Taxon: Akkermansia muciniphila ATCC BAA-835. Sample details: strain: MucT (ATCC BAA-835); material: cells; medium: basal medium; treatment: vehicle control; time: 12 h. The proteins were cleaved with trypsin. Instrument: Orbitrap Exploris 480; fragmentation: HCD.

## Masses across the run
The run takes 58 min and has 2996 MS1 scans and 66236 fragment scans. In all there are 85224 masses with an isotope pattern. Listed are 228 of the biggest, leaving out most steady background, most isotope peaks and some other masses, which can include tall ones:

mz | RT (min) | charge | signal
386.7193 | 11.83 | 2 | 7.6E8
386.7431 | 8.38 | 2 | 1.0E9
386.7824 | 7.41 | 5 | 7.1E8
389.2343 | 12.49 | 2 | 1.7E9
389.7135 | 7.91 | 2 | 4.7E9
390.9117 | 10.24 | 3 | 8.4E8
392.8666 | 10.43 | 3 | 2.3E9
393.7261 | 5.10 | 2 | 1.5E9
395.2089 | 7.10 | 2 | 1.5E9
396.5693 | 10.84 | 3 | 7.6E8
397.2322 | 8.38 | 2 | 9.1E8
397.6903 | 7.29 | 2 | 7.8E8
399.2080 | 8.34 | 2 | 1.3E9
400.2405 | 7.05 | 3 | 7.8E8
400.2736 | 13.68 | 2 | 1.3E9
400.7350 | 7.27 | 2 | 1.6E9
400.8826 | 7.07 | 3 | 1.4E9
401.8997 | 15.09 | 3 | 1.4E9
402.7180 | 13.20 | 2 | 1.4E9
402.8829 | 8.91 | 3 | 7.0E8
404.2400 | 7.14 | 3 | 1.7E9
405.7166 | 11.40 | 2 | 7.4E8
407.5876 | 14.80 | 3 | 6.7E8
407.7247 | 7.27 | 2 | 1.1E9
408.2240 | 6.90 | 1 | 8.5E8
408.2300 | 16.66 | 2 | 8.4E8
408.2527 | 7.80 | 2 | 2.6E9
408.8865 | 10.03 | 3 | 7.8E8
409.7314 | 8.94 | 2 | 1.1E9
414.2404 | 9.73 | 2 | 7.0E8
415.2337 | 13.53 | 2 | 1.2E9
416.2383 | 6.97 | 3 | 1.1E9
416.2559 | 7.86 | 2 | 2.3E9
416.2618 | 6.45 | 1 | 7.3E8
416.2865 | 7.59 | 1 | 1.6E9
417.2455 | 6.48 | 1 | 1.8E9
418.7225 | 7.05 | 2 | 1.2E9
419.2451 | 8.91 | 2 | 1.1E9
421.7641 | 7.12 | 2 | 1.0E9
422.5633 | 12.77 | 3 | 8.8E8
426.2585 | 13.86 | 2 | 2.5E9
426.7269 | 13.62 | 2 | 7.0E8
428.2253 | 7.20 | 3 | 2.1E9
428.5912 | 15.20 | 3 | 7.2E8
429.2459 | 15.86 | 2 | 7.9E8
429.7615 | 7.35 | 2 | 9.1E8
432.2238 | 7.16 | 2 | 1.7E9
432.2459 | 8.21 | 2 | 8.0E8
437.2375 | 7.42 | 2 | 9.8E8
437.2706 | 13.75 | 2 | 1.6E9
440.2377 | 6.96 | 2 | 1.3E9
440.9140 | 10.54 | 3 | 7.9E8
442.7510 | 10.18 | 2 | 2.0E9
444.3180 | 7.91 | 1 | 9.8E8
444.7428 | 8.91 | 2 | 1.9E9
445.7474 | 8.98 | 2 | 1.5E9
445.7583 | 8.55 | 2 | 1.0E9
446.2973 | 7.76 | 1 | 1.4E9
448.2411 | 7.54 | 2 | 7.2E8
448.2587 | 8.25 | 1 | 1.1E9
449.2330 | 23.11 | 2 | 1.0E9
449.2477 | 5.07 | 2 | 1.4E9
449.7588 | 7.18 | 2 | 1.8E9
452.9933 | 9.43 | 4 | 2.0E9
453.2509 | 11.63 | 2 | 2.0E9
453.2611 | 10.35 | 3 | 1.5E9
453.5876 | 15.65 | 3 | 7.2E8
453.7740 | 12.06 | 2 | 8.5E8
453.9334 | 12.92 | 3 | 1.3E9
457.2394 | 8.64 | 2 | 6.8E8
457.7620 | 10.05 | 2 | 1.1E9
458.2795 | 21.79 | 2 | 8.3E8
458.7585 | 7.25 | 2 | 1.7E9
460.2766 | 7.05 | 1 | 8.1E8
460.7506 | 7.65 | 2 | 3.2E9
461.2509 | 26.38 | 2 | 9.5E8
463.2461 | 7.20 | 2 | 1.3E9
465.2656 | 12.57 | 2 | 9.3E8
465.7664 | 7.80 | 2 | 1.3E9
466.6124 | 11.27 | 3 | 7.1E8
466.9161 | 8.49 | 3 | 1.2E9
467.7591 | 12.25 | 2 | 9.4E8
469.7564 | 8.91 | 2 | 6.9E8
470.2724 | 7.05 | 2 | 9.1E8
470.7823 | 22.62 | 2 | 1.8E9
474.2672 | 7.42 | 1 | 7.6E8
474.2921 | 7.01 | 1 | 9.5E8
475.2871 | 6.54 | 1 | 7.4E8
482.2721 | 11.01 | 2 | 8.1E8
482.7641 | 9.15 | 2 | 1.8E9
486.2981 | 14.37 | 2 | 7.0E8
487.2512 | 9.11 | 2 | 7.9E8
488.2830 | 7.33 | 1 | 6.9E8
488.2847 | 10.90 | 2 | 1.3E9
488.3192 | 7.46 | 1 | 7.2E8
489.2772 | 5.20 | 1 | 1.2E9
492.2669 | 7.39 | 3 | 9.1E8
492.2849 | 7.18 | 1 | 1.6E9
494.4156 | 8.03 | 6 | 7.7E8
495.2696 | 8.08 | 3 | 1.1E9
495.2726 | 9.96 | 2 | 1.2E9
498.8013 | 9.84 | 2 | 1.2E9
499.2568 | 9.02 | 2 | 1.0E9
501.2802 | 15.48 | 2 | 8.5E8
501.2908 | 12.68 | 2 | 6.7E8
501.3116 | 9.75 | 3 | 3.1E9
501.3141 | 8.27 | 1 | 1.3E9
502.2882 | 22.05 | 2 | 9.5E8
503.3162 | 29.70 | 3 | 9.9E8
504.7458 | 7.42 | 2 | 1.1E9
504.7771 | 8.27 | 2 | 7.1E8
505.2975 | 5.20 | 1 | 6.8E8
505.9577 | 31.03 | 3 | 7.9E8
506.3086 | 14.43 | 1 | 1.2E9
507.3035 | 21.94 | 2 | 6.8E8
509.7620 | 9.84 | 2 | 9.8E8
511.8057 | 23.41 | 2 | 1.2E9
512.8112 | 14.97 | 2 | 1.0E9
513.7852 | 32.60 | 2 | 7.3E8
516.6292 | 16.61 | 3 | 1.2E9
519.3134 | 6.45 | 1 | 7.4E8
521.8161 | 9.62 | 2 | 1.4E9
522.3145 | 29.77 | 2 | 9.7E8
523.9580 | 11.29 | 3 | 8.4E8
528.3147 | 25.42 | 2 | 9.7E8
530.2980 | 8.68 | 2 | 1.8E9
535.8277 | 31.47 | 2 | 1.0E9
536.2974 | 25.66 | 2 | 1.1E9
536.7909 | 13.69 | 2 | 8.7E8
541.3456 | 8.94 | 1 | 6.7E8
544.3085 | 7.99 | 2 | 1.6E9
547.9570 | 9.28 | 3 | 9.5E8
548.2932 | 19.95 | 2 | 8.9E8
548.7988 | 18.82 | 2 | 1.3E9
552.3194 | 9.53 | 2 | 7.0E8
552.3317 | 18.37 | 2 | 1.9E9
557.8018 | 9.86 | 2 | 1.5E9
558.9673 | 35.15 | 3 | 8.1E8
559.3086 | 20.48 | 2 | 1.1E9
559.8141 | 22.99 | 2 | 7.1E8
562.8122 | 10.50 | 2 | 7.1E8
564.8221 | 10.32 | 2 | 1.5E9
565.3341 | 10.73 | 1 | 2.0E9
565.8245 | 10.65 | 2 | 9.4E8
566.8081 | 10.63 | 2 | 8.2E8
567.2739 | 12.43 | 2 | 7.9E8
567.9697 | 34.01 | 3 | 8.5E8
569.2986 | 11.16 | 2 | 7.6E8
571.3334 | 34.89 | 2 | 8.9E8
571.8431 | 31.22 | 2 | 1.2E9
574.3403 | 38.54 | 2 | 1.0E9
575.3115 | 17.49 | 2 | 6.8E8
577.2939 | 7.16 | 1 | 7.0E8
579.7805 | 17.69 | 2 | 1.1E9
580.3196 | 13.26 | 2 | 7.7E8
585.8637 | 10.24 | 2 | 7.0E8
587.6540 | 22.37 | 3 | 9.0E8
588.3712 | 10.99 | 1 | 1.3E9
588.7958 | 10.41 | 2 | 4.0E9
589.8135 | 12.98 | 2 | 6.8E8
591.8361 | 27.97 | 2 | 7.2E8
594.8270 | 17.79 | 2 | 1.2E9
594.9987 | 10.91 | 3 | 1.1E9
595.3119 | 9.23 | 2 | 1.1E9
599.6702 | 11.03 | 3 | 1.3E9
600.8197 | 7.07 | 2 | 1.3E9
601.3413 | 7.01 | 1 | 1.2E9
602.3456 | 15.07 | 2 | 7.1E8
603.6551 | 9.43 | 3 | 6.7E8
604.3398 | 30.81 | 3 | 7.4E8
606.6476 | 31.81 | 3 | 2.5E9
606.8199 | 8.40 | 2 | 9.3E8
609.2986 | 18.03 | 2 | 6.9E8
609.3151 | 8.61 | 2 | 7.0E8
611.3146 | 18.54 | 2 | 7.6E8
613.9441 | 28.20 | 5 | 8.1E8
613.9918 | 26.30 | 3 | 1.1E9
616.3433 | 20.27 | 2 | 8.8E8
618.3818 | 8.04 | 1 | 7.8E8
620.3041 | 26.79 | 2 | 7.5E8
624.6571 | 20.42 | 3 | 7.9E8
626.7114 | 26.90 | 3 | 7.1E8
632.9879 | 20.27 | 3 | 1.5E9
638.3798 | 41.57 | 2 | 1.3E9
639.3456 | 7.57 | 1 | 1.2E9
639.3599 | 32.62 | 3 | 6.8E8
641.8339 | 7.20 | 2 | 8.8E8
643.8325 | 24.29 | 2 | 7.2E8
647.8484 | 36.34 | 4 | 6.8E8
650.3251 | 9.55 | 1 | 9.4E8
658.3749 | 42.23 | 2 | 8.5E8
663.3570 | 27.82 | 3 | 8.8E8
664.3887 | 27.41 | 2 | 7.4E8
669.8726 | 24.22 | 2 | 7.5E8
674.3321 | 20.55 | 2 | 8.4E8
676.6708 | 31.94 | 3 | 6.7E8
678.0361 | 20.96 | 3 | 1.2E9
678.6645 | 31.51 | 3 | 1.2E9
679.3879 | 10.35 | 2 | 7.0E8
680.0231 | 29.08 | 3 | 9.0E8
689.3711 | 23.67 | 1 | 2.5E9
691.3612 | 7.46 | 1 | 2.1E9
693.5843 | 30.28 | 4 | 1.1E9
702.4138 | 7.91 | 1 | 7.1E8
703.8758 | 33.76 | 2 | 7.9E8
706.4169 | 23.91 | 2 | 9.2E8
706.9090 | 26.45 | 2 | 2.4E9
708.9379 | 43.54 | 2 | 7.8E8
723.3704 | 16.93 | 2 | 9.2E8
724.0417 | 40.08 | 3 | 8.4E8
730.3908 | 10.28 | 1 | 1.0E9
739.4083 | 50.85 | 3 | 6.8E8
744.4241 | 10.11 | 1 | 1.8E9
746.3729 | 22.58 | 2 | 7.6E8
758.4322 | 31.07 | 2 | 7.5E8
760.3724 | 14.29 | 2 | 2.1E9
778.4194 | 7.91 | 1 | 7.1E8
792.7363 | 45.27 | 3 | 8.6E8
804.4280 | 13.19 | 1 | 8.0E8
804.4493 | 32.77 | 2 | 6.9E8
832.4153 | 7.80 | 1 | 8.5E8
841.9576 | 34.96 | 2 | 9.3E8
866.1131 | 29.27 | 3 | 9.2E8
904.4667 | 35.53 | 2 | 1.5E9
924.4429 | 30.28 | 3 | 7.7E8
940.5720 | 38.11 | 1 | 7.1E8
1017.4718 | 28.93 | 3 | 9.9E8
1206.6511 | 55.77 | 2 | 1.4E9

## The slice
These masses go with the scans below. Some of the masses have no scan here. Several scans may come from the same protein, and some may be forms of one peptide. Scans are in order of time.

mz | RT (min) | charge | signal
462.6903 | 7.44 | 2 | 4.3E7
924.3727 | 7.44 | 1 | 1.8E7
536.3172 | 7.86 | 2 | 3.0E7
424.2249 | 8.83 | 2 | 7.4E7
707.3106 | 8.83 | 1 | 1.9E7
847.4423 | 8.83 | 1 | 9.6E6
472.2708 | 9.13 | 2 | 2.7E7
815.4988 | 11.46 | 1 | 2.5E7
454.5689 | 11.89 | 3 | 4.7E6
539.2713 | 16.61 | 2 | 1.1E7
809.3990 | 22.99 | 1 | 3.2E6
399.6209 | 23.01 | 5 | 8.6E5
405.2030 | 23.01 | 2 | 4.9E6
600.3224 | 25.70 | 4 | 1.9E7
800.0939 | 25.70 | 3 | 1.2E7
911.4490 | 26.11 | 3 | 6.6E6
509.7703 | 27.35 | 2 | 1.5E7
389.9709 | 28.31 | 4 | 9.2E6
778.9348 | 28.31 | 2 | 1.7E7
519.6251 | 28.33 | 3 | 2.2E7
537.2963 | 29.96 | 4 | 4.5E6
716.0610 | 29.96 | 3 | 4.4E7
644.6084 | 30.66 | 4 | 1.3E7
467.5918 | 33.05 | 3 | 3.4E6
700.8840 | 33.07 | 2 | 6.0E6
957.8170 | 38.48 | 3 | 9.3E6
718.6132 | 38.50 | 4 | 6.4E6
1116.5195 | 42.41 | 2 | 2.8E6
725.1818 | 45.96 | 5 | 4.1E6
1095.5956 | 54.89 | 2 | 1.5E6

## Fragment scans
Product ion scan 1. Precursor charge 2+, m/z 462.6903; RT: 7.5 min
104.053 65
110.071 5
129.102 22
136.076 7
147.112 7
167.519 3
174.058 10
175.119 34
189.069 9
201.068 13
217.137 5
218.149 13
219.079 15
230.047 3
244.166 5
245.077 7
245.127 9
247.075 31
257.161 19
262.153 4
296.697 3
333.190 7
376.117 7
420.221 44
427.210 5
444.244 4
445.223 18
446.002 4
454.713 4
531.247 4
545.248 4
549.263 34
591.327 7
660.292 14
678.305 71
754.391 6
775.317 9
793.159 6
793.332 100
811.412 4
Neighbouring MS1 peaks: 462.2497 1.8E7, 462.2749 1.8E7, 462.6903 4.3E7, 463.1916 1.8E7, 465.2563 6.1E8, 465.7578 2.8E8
Peak annotations: y1 = 175.119 | y2 = 262.153 | y3 = 333.190 | y4 = 420.221 | y5 = 549.263 | y6 = 678.305 | y7 = 793.332 | b2 = 247.075 | b3 = 376.117 | y2-NH3 = 245.127 | y5-H2O = 531.247 | y6-H2O = 660.292 | y7-H2O = 775.317 | a2 = 219.079 | int DE = 245.077 | immonium M = 104.053
Ranking: {"MDEESASR": "99%"}
Source protein: Glycosyl hydrolase family 98 putative carbohydrate binding module (Amuc_1438, B2UKY7)

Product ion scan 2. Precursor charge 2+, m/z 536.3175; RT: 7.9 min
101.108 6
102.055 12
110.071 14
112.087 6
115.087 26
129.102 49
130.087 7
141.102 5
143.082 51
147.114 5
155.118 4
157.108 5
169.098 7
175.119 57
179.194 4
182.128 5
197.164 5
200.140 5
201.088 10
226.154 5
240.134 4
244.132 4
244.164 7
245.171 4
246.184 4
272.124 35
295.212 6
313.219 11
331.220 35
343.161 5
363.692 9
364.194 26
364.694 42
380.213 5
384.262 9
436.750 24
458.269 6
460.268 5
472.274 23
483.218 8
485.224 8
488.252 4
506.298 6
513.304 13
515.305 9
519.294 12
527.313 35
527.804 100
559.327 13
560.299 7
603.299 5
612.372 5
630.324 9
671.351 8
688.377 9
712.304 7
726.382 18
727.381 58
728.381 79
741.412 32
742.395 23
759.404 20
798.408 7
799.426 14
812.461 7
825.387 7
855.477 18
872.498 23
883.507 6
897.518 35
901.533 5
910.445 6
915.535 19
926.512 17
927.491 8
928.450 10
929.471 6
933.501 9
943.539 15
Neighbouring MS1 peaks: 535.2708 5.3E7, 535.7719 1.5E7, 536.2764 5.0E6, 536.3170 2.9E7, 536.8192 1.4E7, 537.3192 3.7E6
Peak annotations: y1 = 175.119 | y2 = 331.220 | y3 = 460.268 | y4 = 559.327 | y5 = 688.377 | y6 = 759.404 | y6^2+ = 380.213 | y7 = 872.498 | y7^2+ = 436.750 | y8 = 943.539 | y8^2+ = 472.274 | b2 = 200.140 | b3 = 313.219 | b4 = 384.262 | b5 = 513.304 | b6 = 612.372 | b7 = 741.412 | b8 = 897.518 | y1-H2O = 157.108 | y5-NH3 = 671.351 | y6-NH3 = 742.395 | y7-NH3 = 855.477 | y8-NH3 = 926.512 | b2-H2O = 182.128 | b3-H2O = 295.212 | a1 = 101.108 | prec-H2O^2+ = 527.313 | prec-NH3^2+ = 527.804 | int AE = 201.088 | immonium E = 102.055 | immonium R-NH3 = 112.087
Ranking: {"KALAEVERR": "99%"}
Source protein: Glycosyl hydrolase family 98 putative carbohydrate binding module (Amuc_1438, B2UKY7)

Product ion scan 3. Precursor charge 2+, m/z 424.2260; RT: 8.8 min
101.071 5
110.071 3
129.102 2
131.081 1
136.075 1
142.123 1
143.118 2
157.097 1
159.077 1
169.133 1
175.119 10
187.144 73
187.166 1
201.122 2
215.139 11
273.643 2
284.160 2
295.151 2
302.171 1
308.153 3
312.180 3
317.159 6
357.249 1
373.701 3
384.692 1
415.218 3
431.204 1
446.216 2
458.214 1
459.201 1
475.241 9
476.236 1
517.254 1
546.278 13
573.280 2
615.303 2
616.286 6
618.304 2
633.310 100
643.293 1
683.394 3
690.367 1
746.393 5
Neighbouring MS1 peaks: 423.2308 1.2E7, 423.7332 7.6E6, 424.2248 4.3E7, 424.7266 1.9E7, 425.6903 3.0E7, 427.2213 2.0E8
Peak annotations: y1 = 175.119 | y2 = 312.180 | y3 = 475.241 | y4 = 546.278 | y4^2+ = 273.643 | y5 = 633.310 | y5^2+ = 317.159 | y6 = 746.393 | y6^2+ = 373.701 | b2 = 215.139 | b3 = 302.171 | y2-NH3 = 295.151 | y3-NH3 = 458.214 | y5-H2O = 615.303 | y5-NH3 = 616.286 | y5-H2O^2+ = 308.153 | b3-H2O = 284.160 | a2 = 187.144 | prec-H2O^2+ = 415.218 | int SA-CO = 131.081 | int SA = 159.077 | int LS = 201.122 | int SAYH = 459.201 | immonium H = 110.071 | immonium Y = 136.075
Ranking: {"TLSAYHR": "99%"}
Source protein: Glycosyl hydrolase family 98 putative carbohydrate binding module (Amuc_1438, B2UKY7)

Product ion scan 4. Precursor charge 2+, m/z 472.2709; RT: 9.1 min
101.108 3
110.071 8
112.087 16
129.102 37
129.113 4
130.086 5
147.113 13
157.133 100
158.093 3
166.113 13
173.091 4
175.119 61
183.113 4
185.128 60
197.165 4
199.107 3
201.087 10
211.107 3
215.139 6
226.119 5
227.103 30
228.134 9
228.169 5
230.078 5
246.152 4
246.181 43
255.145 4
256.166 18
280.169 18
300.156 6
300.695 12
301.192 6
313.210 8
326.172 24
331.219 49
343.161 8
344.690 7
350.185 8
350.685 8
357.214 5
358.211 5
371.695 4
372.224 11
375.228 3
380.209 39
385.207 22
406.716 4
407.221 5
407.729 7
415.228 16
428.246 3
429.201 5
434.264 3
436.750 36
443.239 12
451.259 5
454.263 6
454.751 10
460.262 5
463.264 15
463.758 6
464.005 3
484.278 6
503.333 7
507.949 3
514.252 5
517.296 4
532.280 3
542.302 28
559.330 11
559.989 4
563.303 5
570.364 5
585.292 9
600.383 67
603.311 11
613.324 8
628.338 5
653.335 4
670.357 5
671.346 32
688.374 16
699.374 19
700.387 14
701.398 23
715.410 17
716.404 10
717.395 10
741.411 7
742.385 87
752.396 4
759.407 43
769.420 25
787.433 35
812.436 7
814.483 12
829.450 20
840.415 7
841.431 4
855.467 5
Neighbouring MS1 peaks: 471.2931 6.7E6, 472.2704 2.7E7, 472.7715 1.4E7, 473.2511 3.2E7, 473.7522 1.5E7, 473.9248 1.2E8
Against scan 2, this peptide measures about 128.09 Da lighter. The peaks in common include scan 2's y1, y2, y3, y4, y5, y6, y6^2+ and y7^2+. Shifted by that mass: scan 2's b3 to 185.128 (b2 here), b4 to 256.166 (b3 here), b5 to 385.207 (b4 here), b6 to 484.278 (b5 here), b7 to 613.324 (b6 here).
Peak annotations: y1 = 175.119 | y2 = 331.219 | y3 = 460.262 | y4 = 559.330 | y4^2+ = 280.169 | y5 = 688.374 | y5^2+ = 344.690 | y6 = 759.407 | y6^2+ = 380.209 | y7^2+ = 436.750 | b2 = 185.128 | b3 = 256.166 | b4 = 385.207 | b5 = 484.278 | b6 = 613.324 | b7 = 769.420 | y1-NH3 = 158.093 | y2-H2O = 313.210 | y3-NH3 = 443.239 | y4-NH3 = 542.302 | y5-H2O = 670.357 | y5-NH3 = 671.346 | y6-NH3 = 742.385 | y6-NH3^2+ = 371.695 | y7-NH3 = 855.467 | b7-NH3 = 752.396 | a2 = 157.133 | a3 = 228.169 | a4 = 357.214 | prec-H2O^2+ = 463.264 | prec-NH3^2+ = 463.758 | int AE-CO = 173.091 | int AE = 201.087 | int AEV = 300.156 | int AEVE = 429.201 | immonium R-NH3 = 112.087 | immonium R = 129.113
Ranking: {"ALAEVERR": "99%"}
Source protein: Glycosyl hydrolase family 98 putative carbohydrate binding module (Amuc_1438, B2UKY7)

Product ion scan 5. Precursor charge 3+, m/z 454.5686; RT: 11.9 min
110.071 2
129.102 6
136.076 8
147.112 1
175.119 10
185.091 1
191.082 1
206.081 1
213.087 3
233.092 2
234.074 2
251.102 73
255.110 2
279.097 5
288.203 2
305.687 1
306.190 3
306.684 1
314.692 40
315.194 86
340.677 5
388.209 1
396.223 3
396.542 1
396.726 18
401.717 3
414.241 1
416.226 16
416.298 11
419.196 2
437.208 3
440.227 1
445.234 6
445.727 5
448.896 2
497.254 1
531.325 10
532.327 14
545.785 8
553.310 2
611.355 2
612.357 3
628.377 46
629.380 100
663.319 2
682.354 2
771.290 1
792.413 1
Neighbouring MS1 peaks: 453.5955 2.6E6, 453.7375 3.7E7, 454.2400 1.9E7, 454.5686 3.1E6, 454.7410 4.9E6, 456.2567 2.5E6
Peak annotations: y1 = 175.119 | y5^2+ = 340.677 | y8^2+ = 497.254 | y9^2+ = 545.785 | y10^3+ = 416.226 | b4 = 440.227 | b5 = 553.310 | b6 = 682.354 | y5-NH3 = 663.319 | b2-NH3 = 255.110 | prec-NH3^3+ = 448.896 | immonium Y = 136.076
Ranking: {"DRPALEGYRER": "90%"}
Source protein: Glycosyl hydrolase family 98 putative carbohydrate binding module (Amuc_1438, B2UKY7)

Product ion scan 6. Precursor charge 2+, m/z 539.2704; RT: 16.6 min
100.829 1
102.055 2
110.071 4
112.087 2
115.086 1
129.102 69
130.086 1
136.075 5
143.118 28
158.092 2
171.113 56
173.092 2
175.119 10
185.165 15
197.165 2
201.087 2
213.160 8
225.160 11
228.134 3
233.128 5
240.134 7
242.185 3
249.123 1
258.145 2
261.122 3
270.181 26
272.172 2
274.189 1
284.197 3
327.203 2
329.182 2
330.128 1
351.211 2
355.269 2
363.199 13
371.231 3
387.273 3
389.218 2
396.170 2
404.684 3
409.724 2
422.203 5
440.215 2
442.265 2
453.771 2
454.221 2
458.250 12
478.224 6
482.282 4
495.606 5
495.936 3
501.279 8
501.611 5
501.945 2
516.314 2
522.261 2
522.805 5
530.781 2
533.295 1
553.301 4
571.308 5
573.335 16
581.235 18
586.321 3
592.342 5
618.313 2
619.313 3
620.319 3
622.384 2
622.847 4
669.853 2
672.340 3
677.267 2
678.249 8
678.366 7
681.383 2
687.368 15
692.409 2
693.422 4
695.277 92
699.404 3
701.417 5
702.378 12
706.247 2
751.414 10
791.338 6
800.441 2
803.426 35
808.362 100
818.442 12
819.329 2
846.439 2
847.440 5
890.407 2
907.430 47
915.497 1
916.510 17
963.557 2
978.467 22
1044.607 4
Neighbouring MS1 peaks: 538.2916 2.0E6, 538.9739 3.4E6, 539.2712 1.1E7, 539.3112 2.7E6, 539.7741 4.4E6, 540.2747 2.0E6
Peak annotations: y1 = 175.119 | y3 = 363.199 | y4 = 478.224 | y5 = 581.235 | y6 = 695.277 | y7 = 808.362 | y7^2+ = 404.684 | y8 = 907.430 | y8^2+ = 454.221 | y9 = 978.467 | b2 = 171.113 | b3 = 270.181 | y1-NH3 = 158.092 | y6-H2O = 677.267 | y6-NH3 = 678.249 | y7-NH3 = 791.338 | y7-NH3^2+ = 396.170 | y8-NH3 = 890.407 | a2 = 143.118 | a3 = 242.185 | int VL-CO = 185.165 | int VL = 213.160 | int LN = 228.134 | int AVL = 284.197 | int VLN = 327.203 | immonium R-NH3 = 112.087
Ranking: {"VAVLNCDSTR": "99%"}
Source protein: Glycosyl hydrolase family 98 putative carbohydrate binding module (Amuc_1438, B2UKY7)
Likely also present: IKEAEKITEGELVR [z=3] - y2 = 274.189 | b3 = 371.231 | y3 = 387.273 | b4 = 442.265 | y4 = 516.314 | b5 = 571.308 | y5 = 573.335 | b6 = 699.404 | y6 = 702.378 | y7 = 803.426 | y8 = 916.510 | y9 = 1044.607

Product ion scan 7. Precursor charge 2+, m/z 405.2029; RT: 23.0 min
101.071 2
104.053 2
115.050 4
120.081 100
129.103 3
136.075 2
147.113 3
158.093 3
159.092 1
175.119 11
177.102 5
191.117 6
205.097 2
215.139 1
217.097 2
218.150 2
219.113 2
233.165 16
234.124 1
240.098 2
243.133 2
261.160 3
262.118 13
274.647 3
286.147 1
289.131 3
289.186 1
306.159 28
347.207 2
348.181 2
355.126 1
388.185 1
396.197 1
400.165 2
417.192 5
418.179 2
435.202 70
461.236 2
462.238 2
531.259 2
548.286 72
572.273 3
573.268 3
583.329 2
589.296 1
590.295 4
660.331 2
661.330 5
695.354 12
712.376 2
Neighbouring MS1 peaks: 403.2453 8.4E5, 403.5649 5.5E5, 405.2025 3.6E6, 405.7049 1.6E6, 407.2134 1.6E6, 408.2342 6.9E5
Peak annotations: y1 = 175.119 | y2 = 306.159 | y3 = 435.202 | y4 = 548.286 | y4^2+ = 274.647 | y5 = 695.354 | y5^2+ = 348.181 | b2 = 115.050 | b3 = 262.118 | y1-NH3 = 158.093 | y2-NH3 = 289.131 | y3-H2O = 417.192 | y3-NH3 = 418.179 | y4-NH3 = 531.259 | a3 = 234.124 | prec-H2O^2+ = 396.197 | int GF-CO = 177.102 | int GF = 205.097 | int IE-CO = 215.139 | int FI-CO = 233.165 | int IE = 243.133 | int FI = 261.160 | immonium M = 104.053 | immonium F = 120.081
Ranking: {"GGFIEMR": "99%"}
Source protein: Glycosyl hydrolase family 98 putative carbohydrate binding module (Amuc_1438, B2UKY7)

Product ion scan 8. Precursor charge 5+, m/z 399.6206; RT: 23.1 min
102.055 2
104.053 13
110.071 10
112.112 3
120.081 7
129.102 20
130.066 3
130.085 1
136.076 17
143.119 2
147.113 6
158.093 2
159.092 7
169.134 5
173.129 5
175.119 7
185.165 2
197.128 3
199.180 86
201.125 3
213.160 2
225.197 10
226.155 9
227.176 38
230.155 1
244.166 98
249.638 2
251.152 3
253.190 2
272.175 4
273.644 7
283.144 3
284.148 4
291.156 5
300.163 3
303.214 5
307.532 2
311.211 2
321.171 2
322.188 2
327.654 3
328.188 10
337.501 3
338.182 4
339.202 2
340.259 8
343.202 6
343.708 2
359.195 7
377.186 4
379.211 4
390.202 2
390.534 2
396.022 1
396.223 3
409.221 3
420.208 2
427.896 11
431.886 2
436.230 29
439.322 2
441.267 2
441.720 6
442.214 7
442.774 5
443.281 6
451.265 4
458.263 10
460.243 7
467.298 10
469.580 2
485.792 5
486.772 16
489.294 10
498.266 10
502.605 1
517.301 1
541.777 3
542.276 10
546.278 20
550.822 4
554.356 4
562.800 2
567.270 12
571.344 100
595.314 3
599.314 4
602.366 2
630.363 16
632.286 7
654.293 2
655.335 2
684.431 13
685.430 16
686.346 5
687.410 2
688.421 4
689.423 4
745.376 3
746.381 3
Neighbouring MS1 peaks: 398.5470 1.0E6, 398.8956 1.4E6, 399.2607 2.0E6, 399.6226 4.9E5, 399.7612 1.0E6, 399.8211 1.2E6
Peak annotations: y1 = 175.119 | y2 = 303.214 | y3 = 489.294 | b6 = 654.293 | b6^2+ = 327.654 | b7^2+ = 377.186 | b9^3+ = 337.501 | b11^2+ = 655.335 | b12^3+ = 469.580 | b13^3+ = 502.605 | y1-NH3 = 158.093 | y4-NH3 = 571.344 | b4-H2O = 420.208 | prec-H2O^5+ = 396.022 | immonium E = 102.055 | immonium H = 110.071 | immonium W = 159.092 | prec-H2O^5+ isotope = 396.223
Ranking: {"HGSRSEVKEWLPVWKR": "95%"}
Source protein: Glycosyl hydrolase family 98 putative carbohydrate binding module (Amuc_1438, B2UKY7)
Likely also present: LILVDPK [z=2] - y1 = 147.113 | b2 = 227.176 | y2 = 244.166 | b3 = 340.259 | y3 = 359.195 | y4 = 458.263 | b5 = 554.356 | y6 = 684.431

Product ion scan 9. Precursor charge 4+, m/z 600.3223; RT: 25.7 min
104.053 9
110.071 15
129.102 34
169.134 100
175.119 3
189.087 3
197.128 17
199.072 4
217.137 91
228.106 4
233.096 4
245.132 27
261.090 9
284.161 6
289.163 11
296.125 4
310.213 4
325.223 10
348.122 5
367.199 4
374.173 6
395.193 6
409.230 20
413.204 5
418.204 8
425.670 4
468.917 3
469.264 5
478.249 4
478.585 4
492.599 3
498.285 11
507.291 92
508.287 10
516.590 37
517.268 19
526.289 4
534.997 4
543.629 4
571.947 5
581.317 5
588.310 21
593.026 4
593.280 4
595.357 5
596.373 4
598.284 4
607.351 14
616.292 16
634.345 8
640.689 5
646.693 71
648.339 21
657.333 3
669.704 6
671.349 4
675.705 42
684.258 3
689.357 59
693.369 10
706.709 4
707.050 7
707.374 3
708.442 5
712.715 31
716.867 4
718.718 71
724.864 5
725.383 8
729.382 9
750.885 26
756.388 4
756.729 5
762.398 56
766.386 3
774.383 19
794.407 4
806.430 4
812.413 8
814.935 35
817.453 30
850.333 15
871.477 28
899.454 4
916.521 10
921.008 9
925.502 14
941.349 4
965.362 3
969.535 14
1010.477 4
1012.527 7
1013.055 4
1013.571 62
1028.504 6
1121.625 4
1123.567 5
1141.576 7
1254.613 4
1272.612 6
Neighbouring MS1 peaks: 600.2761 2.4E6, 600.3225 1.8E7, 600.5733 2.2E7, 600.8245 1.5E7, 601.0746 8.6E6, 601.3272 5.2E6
Peak annotations: y1 = 175.119 | y3 = 289.163 | y4 = 418.204 | y5 = 517.268 | y6 = 588.310 | y7 = 689.357 | y8 = 817.453 | y8^2+ = 409.230 | y9 = 916.521 | y10 = 1013.571 | y10^2+ = 507.291 | y12^2+ = 607.351 | y14^2+ = 693.369 | y15^2+ = 750.885 | y16^2+ = 814.935 | y16^3+ = 543.629 | y17^2+ = 871.477 | y17^3+ = 581.317 | y18^2+ = 921.008 | y19^2+ = 969.535 | y19^3+ = 646.693 | y20^2+ = 1013.055 | y20^3+ = 675.705 | y21^3+ = 718.718 | y22^3+ = 762.398 | b2 = 245.132 | b3 = 374.173 | b6 = 657.333 | b12 = 1272.612 | y7-H2O = 671.349 | y10-H2O^2+ = 498.285 | y16-NH3^2+ = 806.430 | b12-H2O = 1254.613 | a2 = 217.137 | int PV-CO = 169.134 | int PV = 197.128 | int ME-CO = 233.096 | int ME = 261.090 | int SPV = 284.161 | int PVL = 310.213 | int PVK = 325.223 | int MES = 348.122 | int ESPV = 413.204 | int PVKTAV = 596.373 | immonium M = 104.053
Ranking: {"LMESPVLKDGDSIPVKTAVEGGR": "99%"}
Source protein: Glycosyl hydrolase family 98 putative carbohydrate binding module (Amuc_1438, B2UKY7)

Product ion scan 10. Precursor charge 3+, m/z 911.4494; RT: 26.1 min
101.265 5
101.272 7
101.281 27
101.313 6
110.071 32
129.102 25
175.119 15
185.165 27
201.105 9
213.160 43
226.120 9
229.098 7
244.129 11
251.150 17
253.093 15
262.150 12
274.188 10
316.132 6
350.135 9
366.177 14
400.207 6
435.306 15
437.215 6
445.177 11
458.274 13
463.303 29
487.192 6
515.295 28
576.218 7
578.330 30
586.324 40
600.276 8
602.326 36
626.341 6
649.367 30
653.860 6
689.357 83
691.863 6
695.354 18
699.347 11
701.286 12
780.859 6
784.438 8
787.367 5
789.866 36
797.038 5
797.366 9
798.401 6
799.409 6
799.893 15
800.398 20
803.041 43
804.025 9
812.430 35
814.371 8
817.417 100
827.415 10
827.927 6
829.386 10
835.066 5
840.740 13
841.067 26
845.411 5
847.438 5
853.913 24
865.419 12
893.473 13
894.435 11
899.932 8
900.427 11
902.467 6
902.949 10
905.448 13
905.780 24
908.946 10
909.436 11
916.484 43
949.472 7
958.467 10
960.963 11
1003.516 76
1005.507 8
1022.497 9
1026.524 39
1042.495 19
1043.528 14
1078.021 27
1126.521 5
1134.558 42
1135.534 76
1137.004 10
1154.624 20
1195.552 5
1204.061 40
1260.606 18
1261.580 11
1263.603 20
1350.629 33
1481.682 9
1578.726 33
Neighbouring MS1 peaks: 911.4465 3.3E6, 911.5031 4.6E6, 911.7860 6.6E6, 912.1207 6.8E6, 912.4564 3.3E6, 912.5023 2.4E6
Peak annotations: y1 = 175.119 | y2 = 262.150 | y4 = 458.274 | y5 = 515.295 | y6 = 602.326 | y7 = 689.357 | y8 = 817.417 | y9 = 916.484 | y10 = 1003.516 | y11 = 1134.558 | y12 = 1263.603 | y13 = 1350.629 | y14 = 1481.682 | y15 = 1578.726 | y15^2+ = 789.866 | y16^2+ = 853.913 | y18^2+ = 960.963 | y19^2+ = 1042.495 | y20^2+ = 1078.021 | y21^2+ = 1135.534 | y22^2+ = 1204.061 | y22^3+ = 803.041 | y23^2+ = 1260.606 | y23^3+ = 840.740 | b2 = 213.160 | b4 = 463.303 | b5 = 578.330 | b6 = 649.367 | b7 = 812.430 | b9 = 1026.524 | b10 = 1154.624 | b11^2+ = 626.341 | b12^2+ = 691.863 | b14^2+ = 799.893 | b15^2+ = 865.419 | b17^2+ = 958.467 | b18^2+ = 1022.497 | y8-H2O = 799.409 | y8-NH3 = 800.398 | y8-H2O^2+ = 400.207 | y15-H2O^2+ = 780.859 | y21-H2O^2+ = 1126.521 | y22-NH3^2+ = 1195.552 | b16-H2O^2+ = 899.932 | b16-NH3^2+ = 900.427 | b17-H2O^2+ = 949.472 | a2 = 185.165 | a4 = 435.306 | a7 = 784.438 | prec-H2O^3+ = 905.448 | prec-NH3^3+ = 905.780 | int PM-CO = 201.105 | int PM = 229.098 | int DK = 244.129 | int IH = 251.150 | int HD = 253.093 | int PMS = 316.132 | int DAY = 350.135 | int IHD = 366.177 | int IHDA = 437.215 | int PMSE = 445.177 | int HDAY = 487.192 | int PMSEM = 576.218 | immonium H = 110.071
Ranking: {"LVIHDAYVDKPMSEMSVQSSGPVSR": "99%"}
Source protein: Glycosyl hydrolase family 98 putative carbohydrate binding module (Amuc_1438, B2UKY7)

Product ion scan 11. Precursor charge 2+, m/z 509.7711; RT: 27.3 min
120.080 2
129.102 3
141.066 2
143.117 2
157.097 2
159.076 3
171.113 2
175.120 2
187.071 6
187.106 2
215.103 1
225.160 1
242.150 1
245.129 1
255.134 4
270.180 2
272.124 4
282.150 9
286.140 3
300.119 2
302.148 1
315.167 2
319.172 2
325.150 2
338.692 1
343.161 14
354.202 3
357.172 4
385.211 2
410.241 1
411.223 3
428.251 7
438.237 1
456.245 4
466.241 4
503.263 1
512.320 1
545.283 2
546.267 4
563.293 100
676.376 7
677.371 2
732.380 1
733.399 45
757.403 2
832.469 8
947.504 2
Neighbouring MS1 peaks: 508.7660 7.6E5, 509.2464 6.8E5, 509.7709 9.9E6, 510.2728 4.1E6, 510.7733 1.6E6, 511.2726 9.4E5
Peak annotations: y1 = 175.120 | y3 = 319.172 | y4 = 466.241 | y5 = 563.293 | y5^2+ = 282.150 | y6 = 676.376 | y6^2+ = 338.692 | y7 = 733.399 | y8 = 832.469 | b2 = 187.071 | b3 = 286.140 | b4 = 343.161 | b5 = 456.245 | y3-NH3 = 302.148 | y5-H2O = 545.283 | y5-NH3 = 546.267 | b4-H2O = 325.150 | b5-H2O = 438.237 | a2 = 159.076 | a4 = 315.167 | a5 = 428.251 | int VG-CO = 129.102 | int GL-CO = 143.117 | int VG = 157.097 | int GL = 171.113 | int DV-CO = 187.106 | int DV = 215.103 | int PF = 245.129 | int VGL = 270.180 | int DVG = 272.124 | int DVGL = 385.211 | immonium F = 120.080
Ranking: {"ADVGLPFGSR": "99%"}
Source protein: Glycosyl hydrolase family 98 putative carbohydrate binding module (Amuc_1438, B2UKY7)

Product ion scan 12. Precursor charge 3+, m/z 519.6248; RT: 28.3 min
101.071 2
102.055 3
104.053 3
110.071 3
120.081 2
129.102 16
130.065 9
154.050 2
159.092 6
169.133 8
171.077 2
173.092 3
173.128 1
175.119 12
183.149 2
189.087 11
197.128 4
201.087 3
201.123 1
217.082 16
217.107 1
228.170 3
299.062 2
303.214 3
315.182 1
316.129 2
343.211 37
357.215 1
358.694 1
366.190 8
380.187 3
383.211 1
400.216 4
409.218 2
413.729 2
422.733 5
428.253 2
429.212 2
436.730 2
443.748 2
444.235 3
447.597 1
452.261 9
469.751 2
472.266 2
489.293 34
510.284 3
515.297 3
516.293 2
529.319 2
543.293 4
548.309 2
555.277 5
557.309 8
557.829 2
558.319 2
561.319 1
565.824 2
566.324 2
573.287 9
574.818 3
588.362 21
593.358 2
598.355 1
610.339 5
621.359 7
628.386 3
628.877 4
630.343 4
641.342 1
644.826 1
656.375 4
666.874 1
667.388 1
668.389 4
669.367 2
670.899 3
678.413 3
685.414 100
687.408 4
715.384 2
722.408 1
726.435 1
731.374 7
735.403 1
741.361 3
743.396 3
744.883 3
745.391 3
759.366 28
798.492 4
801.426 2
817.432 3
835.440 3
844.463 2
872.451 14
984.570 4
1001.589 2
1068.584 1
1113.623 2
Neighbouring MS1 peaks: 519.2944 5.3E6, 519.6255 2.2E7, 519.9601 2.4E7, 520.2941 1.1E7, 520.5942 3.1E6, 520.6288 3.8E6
Relative to scan 8, the neutral mass is about 437.21 Da lighter. The peaks in common include scan 8's y1, y2 and y3. Shifted by that mass, divided by the ion's charge: that scan's b6 to 217.082 (b2 here), b11^2+ to 436.730 (b7^2+ here).
Peak annotations: y1 = 175.119 | y2 = 303.214 | y3 = 489.293 | y4 = 588.362 | y5 = 685.414 | y5^2+ = 343.211 | y6 = 798.492 | y7 = 984.570 | y8 = 1113.623 | y8^2+ = 557.309 | y9^2+ = 621.359 | y10^2+ = 670.899 | y10^3+ = 447.597 | b2 = 217.082 | b5 = 573.287 | b6 = 759.366 | b6^2+ = 380.187 | b7 = 872.451 | b7^2+ = 436.730 | b9 = 1068.584 | y3-NH3 = 472.266 | y5-NH3 = 668.389 | y8-H2O^2+ = 548.309 | b5-H2O = 555.277 | b6-H2O = 741.361 | a2 = 189.087 | a6 = 731.374 | int PV-CO = 169.133 | int PV = 197.128 | int VK = 228.170 | int WK = 315.182 | int EW = 316.129 | int EVK = 357.215 | int EWL = 429.212 | int VKEW = 543.293 | immonium E = 102.055 | immonium W = 159.092
Ranking: {"SEVKEWLPVWKR": "99%"}
Source protein: Glycosyl hydrolase family 98 putative carbohydrate binding module (Amuc_1438, B2UKY7)

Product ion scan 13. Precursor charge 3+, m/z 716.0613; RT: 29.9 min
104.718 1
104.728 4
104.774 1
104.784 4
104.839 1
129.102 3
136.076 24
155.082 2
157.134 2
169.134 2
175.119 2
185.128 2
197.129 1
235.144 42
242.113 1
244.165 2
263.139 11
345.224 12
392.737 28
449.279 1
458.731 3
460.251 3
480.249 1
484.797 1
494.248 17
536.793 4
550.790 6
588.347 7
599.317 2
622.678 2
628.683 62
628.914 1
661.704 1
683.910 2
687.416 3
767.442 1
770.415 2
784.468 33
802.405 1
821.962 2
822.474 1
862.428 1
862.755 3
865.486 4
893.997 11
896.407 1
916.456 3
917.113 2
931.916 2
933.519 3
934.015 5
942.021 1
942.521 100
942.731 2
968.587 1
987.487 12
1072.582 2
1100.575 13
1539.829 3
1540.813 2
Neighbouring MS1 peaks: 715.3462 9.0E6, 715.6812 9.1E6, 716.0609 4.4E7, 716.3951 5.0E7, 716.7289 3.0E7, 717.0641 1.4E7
Peak annotations: y1 = 175.119 | y3 = 345.224 | y4 = 460.251 | y5 = 588.347 | y6 = 687.416 | y7 = 784.468 | y7^2+ = 392.737 | y8^2+ = 449.279 | y9 = 968.587 | y9^2+ = 484.797 | y12^2+ = 683.910 | y14^2+ = 821.962 | y15^2+ = 865.486 | y16^2+ = 893.997 | y17^2+ = 942.521 | y17^3+ = 628.683 | y18^3+ = 661.704 | b2 = 263.139 | y7-NH3 = 767.442 | y17-H2O^2+ = 933.519 | y17-NH3^2+ = 934.015 | b14-H2O = 1540.813 | a2 = 235.144 | int PG = 155.082 | int AI-CO = 157.134 | int VP-CO = 169.134 | int AI = 185.128 | int VP = 197.129 | int PGS = 242.113 | immonium Y = 136.076
Ranking: {"YVPGSFERLEAIPVKDGLR": "99%"}
Source protein: Glycosyl hydrolase family 98 putative carbohydrate binding module (Amuc_1438, B2UKY7)

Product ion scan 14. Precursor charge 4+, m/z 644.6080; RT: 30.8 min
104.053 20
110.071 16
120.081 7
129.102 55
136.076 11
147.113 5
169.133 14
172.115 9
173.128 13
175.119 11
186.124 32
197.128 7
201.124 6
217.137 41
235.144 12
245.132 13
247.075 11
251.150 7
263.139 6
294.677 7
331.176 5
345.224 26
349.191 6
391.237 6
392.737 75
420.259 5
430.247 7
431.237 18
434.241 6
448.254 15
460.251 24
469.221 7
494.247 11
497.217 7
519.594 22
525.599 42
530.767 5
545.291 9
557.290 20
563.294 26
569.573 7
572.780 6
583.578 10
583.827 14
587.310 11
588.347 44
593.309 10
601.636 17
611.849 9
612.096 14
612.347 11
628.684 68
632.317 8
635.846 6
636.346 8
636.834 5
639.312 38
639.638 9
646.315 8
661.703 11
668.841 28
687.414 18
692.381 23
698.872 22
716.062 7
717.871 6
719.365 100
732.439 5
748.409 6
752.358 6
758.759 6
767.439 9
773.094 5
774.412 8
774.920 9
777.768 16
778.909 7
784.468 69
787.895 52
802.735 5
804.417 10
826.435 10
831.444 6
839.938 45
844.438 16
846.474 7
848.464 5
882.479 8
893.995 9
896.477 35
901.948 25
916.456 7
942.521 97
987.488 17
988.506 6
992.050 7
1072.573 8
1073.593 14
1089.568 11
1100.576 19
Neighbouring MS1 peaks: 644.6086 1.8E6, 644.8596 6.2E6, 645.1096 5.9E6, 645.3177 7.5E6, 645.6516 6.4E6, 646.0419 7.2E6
Relative to scan 13, the neutral mass is about 429.24 Da heavier. Shared peaks include scan 13's y5, y6, y7, y7^2+, y16^2+, y17^2+, y17^3+ and y18^3+. Moved by the same mass: that scan's b2 to 692.381 (b6 here).
Peak annotations: y1 = 175.119 | y3 = 345.224 | y4 = 460.251 | y5 = 588.347 | y5^2+ = 294.677 | y6 = 687.414 | y7 = 784.468 | y7^2+ = 392.737 | y16^2+ = 893.995 | y17^2+ = 942.521 | y17^3+ = 628.684 | y18^2+ = 992.050 | y18^3+ = 661.703 | y19^2+ = 1073.593 | y19^3+ = 716.062 | y20^3+ = 758.759 | y21^3+ = 777.768 | y21^4+ = 583.578 | y22^4+ = 611.849 | b2 = 245.132 | b4 = 430.247 | b5 = 593.309 | b6 = 692.381 | b14^2+ = 804.417 | b15^2+ = 839.938 | b16^2+ = 896.477 | y7-NH3 = 767.439 | b9-NH3 = 916.456 | a2 = 217.137 | int VP-CO = 169.133 | int GK = 186.124 | int VP = 197.128 | int YV-CO = 235.144 | int YV = 263.139 | int KYV = 391.237 | int GKYV = 448.254 | immonium M = 104.053 | immonium F = 120.081 | immonium Y = 136.076 | y21^4+ isotope = 583.827 | y22^4+ isotope = 612.096 | y22^4+ 2nd isotope = 612.347
Ranking: {"MLGKYVPGSFERLEAIPVKDGLR": "75%", "MIGKYVPGSFERLEAIPVKDGLR": "20%"}
Mass alone cannot separate the I and L versions.
Source protein: Glycosyl hydrolase family 98 putative carbohydrate binding module (Amuc_1438, B2UKY7)

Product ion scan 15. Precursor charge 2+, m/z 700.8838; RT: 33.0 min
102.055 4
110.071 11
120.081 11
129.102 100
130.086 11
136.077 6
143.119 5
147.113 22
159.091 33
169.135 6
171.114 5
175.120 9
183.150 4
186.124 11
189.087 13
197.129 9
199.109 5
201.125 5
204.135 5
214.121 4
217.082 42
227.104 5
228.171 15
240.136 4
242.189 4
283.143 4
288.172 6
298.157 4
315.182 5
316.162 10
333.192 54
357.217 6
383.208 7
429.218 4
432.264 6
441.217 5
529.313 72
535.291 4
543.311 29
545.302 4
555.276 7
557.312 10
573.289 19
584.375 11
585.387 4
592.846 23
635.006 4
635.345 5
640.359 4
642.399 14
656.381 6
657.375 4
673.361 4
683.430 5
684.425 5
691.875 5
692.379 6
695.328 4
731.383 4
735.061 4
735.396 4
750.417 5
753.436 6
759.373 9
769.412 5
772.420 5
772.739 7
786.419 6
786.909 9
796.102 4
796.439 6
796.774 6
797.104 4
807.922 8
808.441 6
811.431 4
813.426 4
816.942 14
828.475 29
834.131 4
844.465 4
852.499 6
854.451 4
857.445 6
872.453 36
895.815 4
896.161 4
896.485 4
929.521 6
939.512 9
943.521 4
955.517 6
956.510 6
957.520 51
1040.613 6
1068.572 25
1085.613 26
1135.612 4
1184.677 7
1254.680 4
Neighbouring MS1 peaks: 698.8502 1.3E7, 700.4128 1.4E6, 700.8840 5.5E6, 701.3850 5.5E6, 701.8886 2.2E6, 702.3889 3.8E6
Against scan 12, this peptide measures about 156.10 Da lighter. Recurring here: scan 12's b2, b5, b6, b7 and b9. Shifted by that mass: that scan's y2 to 147.113 (y1 here), y3 to 333.192 (y2 here), y4 to 432.264 (y3 here), y5 to 529.313 (y4 here), y6 to 642.399 (y5 here).
Peak annotations: y1 = 147.113 | y2 = 333.192 | y3 = 432.264 | y4 = 529.313 | y5 = 642.399 | y6 = 828.475 | y7 = 957.520 | y8 = 1085.613 | y8^2+ = 543.311 | y9 = 1184.677 | y9^2+ = 592.846 | b2 = 217.082 | b5 = 573.289 | b6 = 759.373 | b7 = 872.453 | b9 = 1068.572 | y1-H2O = 129.102 | y1-NH3 = 130.086 | y2-H2O = 315.182 | y2-NH3 = 316.162 | y7-H2O = 939.512 | b5-H2O = 555.276 | b7-H2O = 854.451 | a2 = 189.087 | prec-H2O^2+ = 691.875 | int PV-CO = 169.135 | int PV = 197.129 | int VK = 228.171 | int PVW = 383.208 | int KEWL = 557.312 | immonium E = 102.055 | immonium W = 159.091 | prec-H2O^2+ isotope = 692.379
Ranking: {"SEVKEWLPVWK": "99%"}
Source protein: Glycosyl hydrolase family 98 putative carbohydrate binding module (Amuc_1438, B2UKY7)

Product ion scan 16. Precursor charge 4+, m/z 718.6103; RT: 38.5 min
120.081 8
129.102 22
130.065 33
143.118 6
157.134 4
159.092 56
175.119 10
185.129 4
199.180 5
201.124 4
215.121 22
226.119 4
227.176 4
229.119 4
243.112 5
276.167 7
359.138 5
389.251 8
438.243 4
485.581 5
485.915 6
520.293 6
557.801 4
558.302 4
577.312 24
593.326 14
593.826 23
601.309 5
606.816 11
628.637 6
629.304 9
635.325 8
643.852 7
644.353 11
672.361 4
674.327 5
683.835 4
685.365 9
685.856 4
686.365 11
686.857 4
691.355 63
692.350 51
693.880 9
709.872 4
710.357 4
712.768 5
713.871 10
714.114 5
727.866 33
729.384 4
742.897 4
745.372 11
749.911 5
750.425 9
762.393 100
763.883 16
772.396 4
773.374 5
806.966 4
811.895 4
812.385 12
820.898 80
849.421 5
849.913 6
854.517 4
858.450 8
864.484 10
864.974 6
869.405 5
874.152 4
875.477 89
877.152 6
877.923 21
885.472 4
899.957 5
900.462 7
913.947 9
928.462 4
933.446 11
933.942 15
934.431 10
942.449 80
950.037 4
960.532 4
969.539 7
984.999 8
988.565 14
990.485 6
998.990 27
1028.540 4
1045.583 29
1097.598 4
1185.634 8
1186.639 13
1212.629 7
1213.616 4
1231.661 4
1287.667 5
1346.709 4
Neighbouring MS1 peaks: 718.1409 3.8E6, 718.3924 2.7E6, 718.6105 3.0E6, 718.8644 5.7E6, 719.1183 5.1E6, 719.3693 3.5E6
Peak annotations: y1 = 175.119 | y2 = 276.167 | y3 = 389.251 | y4 = 520.293 | y5 = 577.312 | y6 = 691.355 | y7 = 762.393 | y8 = 875.477 | y8^2+ = 438.243 | y9 = 988.565 | y10 = 1045.583 | y11 = 1231.661 | b7 = 854.517 | b8 = 969.539 | b10 = 1097.598 | b11 = 1212.629 | b11^2+ = 606.816 | b12^2+ = 635.325 | b13^2+ = 692.350 | b14^2+ = 727.866 | b14^3+ = 485.581 | b16^2+ = 820.898 | b17^2+ = 913.947 | b18^2+ = 942.449 | b18^3+ = 628.637 | b19^2+ = 998.990 | y6-NH3 = 674.327 | y7-NH3 = 745.372 | y8-NH3 = 858.450 | b13-NH3^2+ = 683.835 | b16-H2O^2+ = 811.895 | b16-NH3^2+ = 812.385 | b18-H2O^2+ = 933.446 | b18-NH3^2+ = 933.942 | b19-NH3^2+ = 990.485 | prec-H2O^4+ = 714.114 | int IA-CO = 157.134 | int IA = 185.129 | int II-CO = 199.180 | int II = 227.176 | int DWG = 359.138 | immonium W = 159.092 | b14^3+ isotope = 485.915
Ranking: {"KLEIRVDDAGDGNAADWGIIANGMLTR": "90%"}
Source protein: Glycosyl hydrolase family 98 putative carbohydrate binding module (Amuc_1438, B2UKY7)

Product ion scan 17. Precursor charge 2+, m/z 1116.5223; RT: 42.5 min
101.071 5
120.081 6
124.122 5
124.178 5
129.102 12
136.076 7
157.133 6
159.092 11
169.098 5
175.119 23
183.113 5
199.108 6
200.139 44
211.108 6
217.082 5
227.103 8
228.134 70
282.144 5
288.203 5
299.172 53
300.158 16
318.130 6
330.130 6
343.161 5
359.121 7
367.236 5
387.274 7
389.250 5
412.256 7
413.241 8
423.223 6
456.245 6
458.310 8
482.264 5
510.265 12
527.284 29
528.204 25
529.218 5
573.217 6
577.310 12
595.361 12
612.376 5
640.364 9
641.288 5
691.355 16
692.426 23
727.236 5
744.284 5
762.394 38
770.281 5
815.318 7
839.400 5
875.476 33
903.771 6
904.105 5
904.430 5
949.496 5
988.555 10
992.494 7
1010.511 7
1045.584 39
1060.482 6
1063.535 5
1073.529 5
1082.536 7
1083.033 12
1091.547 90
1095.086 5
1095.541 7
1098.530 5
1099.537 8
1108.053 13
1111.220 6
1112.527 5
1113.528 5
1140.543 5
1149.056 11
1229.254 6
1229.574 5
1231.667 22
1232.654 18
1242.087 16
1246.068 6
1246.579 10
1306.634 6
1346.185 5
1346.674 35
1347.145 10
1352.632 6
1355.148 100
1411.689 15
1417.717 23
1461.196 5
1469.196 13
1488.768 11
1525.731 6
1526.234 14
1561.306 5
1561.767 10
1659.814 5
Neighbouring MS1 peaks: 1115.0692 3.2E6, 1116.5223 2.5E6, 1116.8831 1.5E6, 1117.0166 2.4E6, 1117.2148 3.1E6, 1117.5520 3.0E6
Compared with scan 16, the neutral mass is about 639.38 Da lighter. The peaks in common include scan 16's y3, y5, y6, y7, y8, y9, y10 and y11.
Peak annotations: y1 = 175.119 | y3 = 389.250 | y5 = 577.310 | y6 = 691.355 | y7 = 762.394 | y8 = 875.476 | y9 = 988.555 | y10 = 1045.584 | y11 = 1231.667 | y12 = 1346.674 | y13 = 1417.717 | y14 = 1488.768 | y16 = 1659.814 | b3 = 330.130 | b6 = 573.217 | b8 = 744.284 | b9 = 815.318 | int IAN = 299.172 | int DDAG = 359.121 | int IIAN = 412.256 | immonium W = 159.092
Ranking: {"VDDAGDGNAADWGIIANGMLTR": "99%"}
Source protein: Glycosyl hydrolase family 98 putative carbohydrate binding module (Amuc_1438, B2UKY7)

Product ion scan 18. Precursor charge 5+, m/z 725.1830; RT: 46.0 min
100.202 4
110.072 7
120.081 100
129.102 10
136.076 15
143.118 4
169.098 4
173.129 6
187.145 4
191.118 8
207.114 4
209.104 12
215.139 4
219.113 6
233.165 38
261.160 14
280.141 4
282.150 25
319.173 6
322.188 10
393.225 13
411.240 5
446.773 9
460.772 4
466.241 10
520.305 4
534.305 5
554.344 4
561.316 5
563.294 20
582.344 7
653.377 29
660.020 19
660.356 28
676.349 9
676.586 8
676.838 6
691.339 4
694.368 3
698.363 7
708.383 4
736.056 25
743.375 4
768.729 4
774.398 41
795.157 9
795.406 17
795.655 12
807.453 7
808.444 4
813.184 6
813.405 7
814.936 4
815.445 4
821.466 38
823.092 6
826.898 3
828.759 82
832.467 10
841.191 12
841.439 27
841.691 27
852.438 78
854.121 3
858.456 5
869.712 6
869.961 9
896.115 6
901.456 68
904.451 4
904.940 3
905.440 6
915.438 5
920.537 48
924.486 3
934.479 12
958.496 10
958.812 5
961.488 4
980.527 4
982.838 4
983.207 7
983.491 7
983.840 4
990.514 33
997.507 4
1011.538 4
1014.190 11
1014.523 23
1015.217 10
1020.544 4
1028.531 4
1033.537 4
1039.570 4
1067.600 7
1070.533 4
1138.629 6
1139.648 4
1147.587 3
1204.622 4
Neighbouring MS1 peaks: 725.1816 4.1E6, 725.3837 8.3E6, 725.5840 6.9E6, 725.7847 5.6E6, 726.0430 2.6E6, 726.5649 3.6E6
Compared with scan 11, this peptide measures about 2603.35 Da heavier. The peaks in common include scan 11's y3, y4, y5, y5^2+ and y8.
Peak annotations: y3 = 319.173 | y4 = 466.241 | y5 = 563.294 | y5^2+ = 282.150 | y8 = 832.467 | y17^3+ = 660.020 | y18^3+ = 698.363 | y19^3+ = 736.056 | y20^3+ = 774.398 | y21^3+ = 828.759 | y22^3+ = 852.438 | y23^3+ = 901.456 | y24^3+ = 934.479 | y26^3+ = 990.514 | y27^3+ = 1014.190 | b2 = 261.160 | b5 = 582.344 | b6 = 653.377 | b8 = 821.466 | b8^2+ = 411.240 | b9 = 920.537 | b9^2+ = 460.772 | b10 = 1067.600 | b10^2+ = 534.305 | b11 = 1138.629 | b26^3+ = 982.838 | b27^3+ = 1020.544 | y8-NH3 = 815.445 | y17-H2O^2+ = 980.527 | a2 = 233.165 | a5 = 554.344 | int AP = 169.098 | int FA-CO = 191.118 | int AH = 209.104 | int FA = 219.113 | int AHA = 280.141 | int LAH = 322.188 | int LAHA = 393.225 | int KEFR = 561.316 | immonium H = 110.072 | immonium F = 120.081 | immonium Y = 136.076 | y17^3+ isotope = 660.356 | y27^3+ isotope = 1014.523
Ranking: {"FILAHAPAVFAYDLDGRWKEFRADVGLPFGSR": "99%"}
Source protein: Glycosyl hydrolase family 98 putative carbohydrate binding module (Amuc_1438, B2UKY7)

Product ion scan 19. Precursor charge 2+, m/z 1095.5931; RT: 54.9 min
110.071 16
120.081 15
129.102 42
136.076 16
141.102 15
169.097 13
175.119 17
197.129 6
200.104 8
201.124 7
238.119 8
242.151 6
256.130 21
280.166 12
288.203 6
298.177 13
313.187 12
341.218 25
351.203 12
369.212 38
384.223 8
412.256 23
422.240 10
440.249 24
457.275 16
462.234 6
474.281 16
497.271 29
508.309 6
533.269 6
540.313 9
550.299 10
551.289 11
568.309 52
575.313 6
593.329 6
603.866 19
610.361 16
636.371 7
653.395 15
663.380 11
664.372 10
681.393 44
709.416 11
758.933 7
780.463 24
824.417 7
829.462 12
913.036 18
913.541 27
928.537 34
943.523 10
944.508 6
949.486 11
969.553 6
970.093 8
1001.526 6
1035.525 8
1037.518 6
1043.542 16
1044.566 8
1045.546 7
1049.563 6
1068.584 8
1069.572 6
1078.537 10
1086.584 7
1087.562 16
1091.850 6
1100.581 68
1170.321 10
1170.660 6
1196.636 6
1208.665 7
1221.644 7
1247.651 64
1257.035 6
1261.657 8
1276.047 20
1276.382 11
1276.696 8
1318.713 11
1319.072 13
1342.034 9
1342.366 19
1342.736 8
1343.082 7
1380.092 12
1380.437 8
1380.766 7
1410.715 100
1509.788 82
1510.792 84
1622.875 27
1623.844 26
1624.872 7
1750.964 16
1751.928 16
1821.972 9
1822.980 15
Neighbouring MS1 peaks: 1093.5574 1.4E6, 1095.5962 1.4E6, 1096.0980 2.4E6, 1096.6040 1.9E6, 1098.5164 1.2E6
Peak annotations: y1 = 175.119 | y2 = 288.203 | y3 = 474.281 | y6 = 829.462 | y7 = 928.537 | y9 = 1100.581 | y10 = 1247.651 | y11 = 1410.715 | y12 = 1509.788 | y13 = 1622.875 | y15 = 1821.972 | b2 = 169.097 | b3 = 256.130 | b4 = 369.212 | b5 = 440.249 | b6 = 568.309 | b7 = 681.393 | b8 = 780.463 | b9 = 943.523 | b3-H2O = 238.119 | b4-H2O = 351.203 | b5-H2O = 422.240 | b6-H2O = 550.299 | b6-NH3 = 551.289 | b7-H2O = 663.380 | b7-NH3 = 664.372 | a2 = 141.102 | a4 = 341.218 | a5 = 412.256 | a6 = 540.313 | a7 = 653.395 | prec-H2O^2+ = 1086.584 | int AQ = 200.104 | int SL = 201.124 | int QI = 242.151 | int PSL-H2O = 280.166 | int PSL = 298.177 | int LAQ = 313.187 | int PSLAQ = 497.271 | immonium F = 120.081 | immonium Y = 136.076 | y12 isotope = 1510.792 | y15 isotope = 1822.980
Ranking: {"APSLAQIVYFGDVQNLWIR": "98%"}
Source protein: Glycosyl hydrolase family 98 putative carbohydrate binding module (Amuc_1438, B2UKY7)

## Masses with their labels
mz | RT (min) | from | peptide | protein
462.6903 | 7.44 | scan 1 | MDEESASR | Glycosyl hydrolase family 98 putative carbohydrate binding module (B2UKY7)
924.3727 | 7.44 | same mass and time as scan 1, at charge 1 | MDEESASR | Glycosyl hydrolase family 98 putative carbohydrate binding module (B2UKY7)
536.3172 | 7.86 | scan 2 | KALAEVERR | Glycosyl hydrolase family 98 putative carbohydrate binding module (B2UKY7)
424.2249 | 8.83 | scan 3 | TLSAYHR | Glycosyl hydrolase family 98 putative carbohydrate binding module (B2UKY7)
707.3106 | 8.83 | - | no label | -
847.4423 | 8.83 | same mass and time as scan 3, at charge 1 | TLSAYHR | Glycosyl hydrolase family 98 putative carbohydrate binding module (B2UKY7)
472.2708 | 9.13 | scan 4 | ALAEVERR | Glycosyl hydrolase family 98 putative carbohydrate binding module (B2UKY7)
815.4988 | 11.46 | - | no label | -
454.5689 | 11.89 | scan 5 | DRPALEGYRER | Glycosyl hydrolase family 98 putative carbohydrate binding module (B2UKY7)
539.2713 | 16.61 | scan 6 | VAVLNCDSTR | Glycosyl hydrolase family 98 putative carbohydrate binding module (B2UKY7)
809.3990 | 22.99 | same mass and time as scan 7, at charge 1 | GGFIEMR | Glycosyl hydrolase family 98 putative carbohydrate binding module (B2UKY7)
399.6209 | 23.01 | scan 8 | HGSRSEVKEWLPVWKR | Glycosyl hydrolase family 98 putative carbohydrate binding module (B2UKY7)
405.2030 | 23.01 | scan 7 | GGFIEMR | Glycosyl hydrolase family 98 putative carbohydrate binding module (B2UKY7)
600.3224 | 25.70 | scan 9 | LMESPVLKDGDSIPVKTAVEGGR | Glycosyl hydrolase family 98 putative carbohydrate binding module (B2UKY7)
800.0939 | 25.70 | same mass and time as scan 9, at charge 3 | LMESPVLKDGDSIPVKTAVEGGR | Glycosyl hydrolase family 98 putative carbohydrate binding module (B2UKY7)
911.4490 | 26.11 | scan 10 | LVIHDAYVDKPMSEMSVQSSGPVSR | Glycosyl hydrolase family 98 putative carbohydrate binding module (B2UKY7)
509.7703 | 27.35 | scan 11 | ADVGLPFGSR | Glycosyl hydrolase family 98 putative carbohydrate binding module (B2UKY7)
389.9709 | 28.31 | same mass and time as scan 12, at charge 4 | SEVKEWLPVWKR | Glycosyl hydrolase family 98 putative carbohydrate binding module (B2UKY7)
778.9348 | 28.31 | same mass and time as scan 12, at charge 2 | SEVKEWLPVWKR | Glycosyl hydrolase family 98 putative carbohydrate binding module (B2UKY7)
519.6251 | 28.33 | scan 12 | SEVKEWLPVWKR | Glycosyl hydrolase family 98 putative carbohydrate binding module (B2UKY7)
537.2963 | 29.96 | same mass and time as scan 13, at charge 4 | YVPGSFERLEAIPVKDGLR | Glycosyl hydrolase family 98 putative carbohydrate binding module (B2UKY7)
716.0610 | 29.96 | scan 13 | YVPGSFERLEAIPVKDGLR | Glycosyl hydrolase family 98 putative carbohydrate binding module (B2UKY7)
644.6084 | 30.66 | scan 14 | MLGKYVPGSFERLEAIPVKDGLR (I or L uncertain) | Glycosyl hydrolase family 98 putative carbohydrate binding module (B2UKY7)
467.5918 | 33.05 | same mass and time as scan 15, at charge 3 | SEVKEWLPVWK | Glycosyl hydrolase family 98 putative carbohydrate binding module (B2UKY7)
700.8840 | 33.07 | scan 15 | SEVKEWLPVWK | Glycosyl hydrolase family 98 putative carbohydrate binding module (B2UKY7)
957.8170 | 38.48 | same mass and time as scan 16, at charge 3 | KLEIRVDDAGDGNAADWGIIANGMLTR | Glycosyl hydrolase family 98 putative carbohydrate binding module (B2UKY7)
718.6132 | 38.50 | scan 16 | KLEIRVDDAGDGNAADWGIIANGMLTR | Glycosyl hydrolase family 98 putative carbohydrate binding module (B2UKY7)
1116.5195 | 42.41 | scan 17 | VDDAGDGNAADWGIIANGMLTR | Glycosyl hydrolase family 98 putative carbohydrate binding module (B2UKY7)
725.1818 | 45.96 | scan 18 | FILAHAPAVFAYDLDGRWKEFRADVGLPFGSR | Glycosyl hydrolase family 98 putative carbohydrate binding module (B2UKY7)
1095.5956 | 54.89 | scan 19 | APSLAQIVYFGDVQNLWIR | Glycosyl hydrolase family 98 putative carbohydrate binding module (B2UKY7)

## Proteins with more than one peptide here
- Scans 1, 2, 3, 4, 5, 6, 7, 8, 9, 10, 11, 12, 13, 14, 15, 16, 17, 18 and 19: 19 peptides of Glycosyl hydrolase family 98 putative carbohydrate binding module (Amuc_1438, B2UKY7). These scans cover residues 27-34, 71-77, 95-105, 141-165, 324-346, 398-414, 430-448, 456-480, 545-576 and 590-639 of its 639 residues.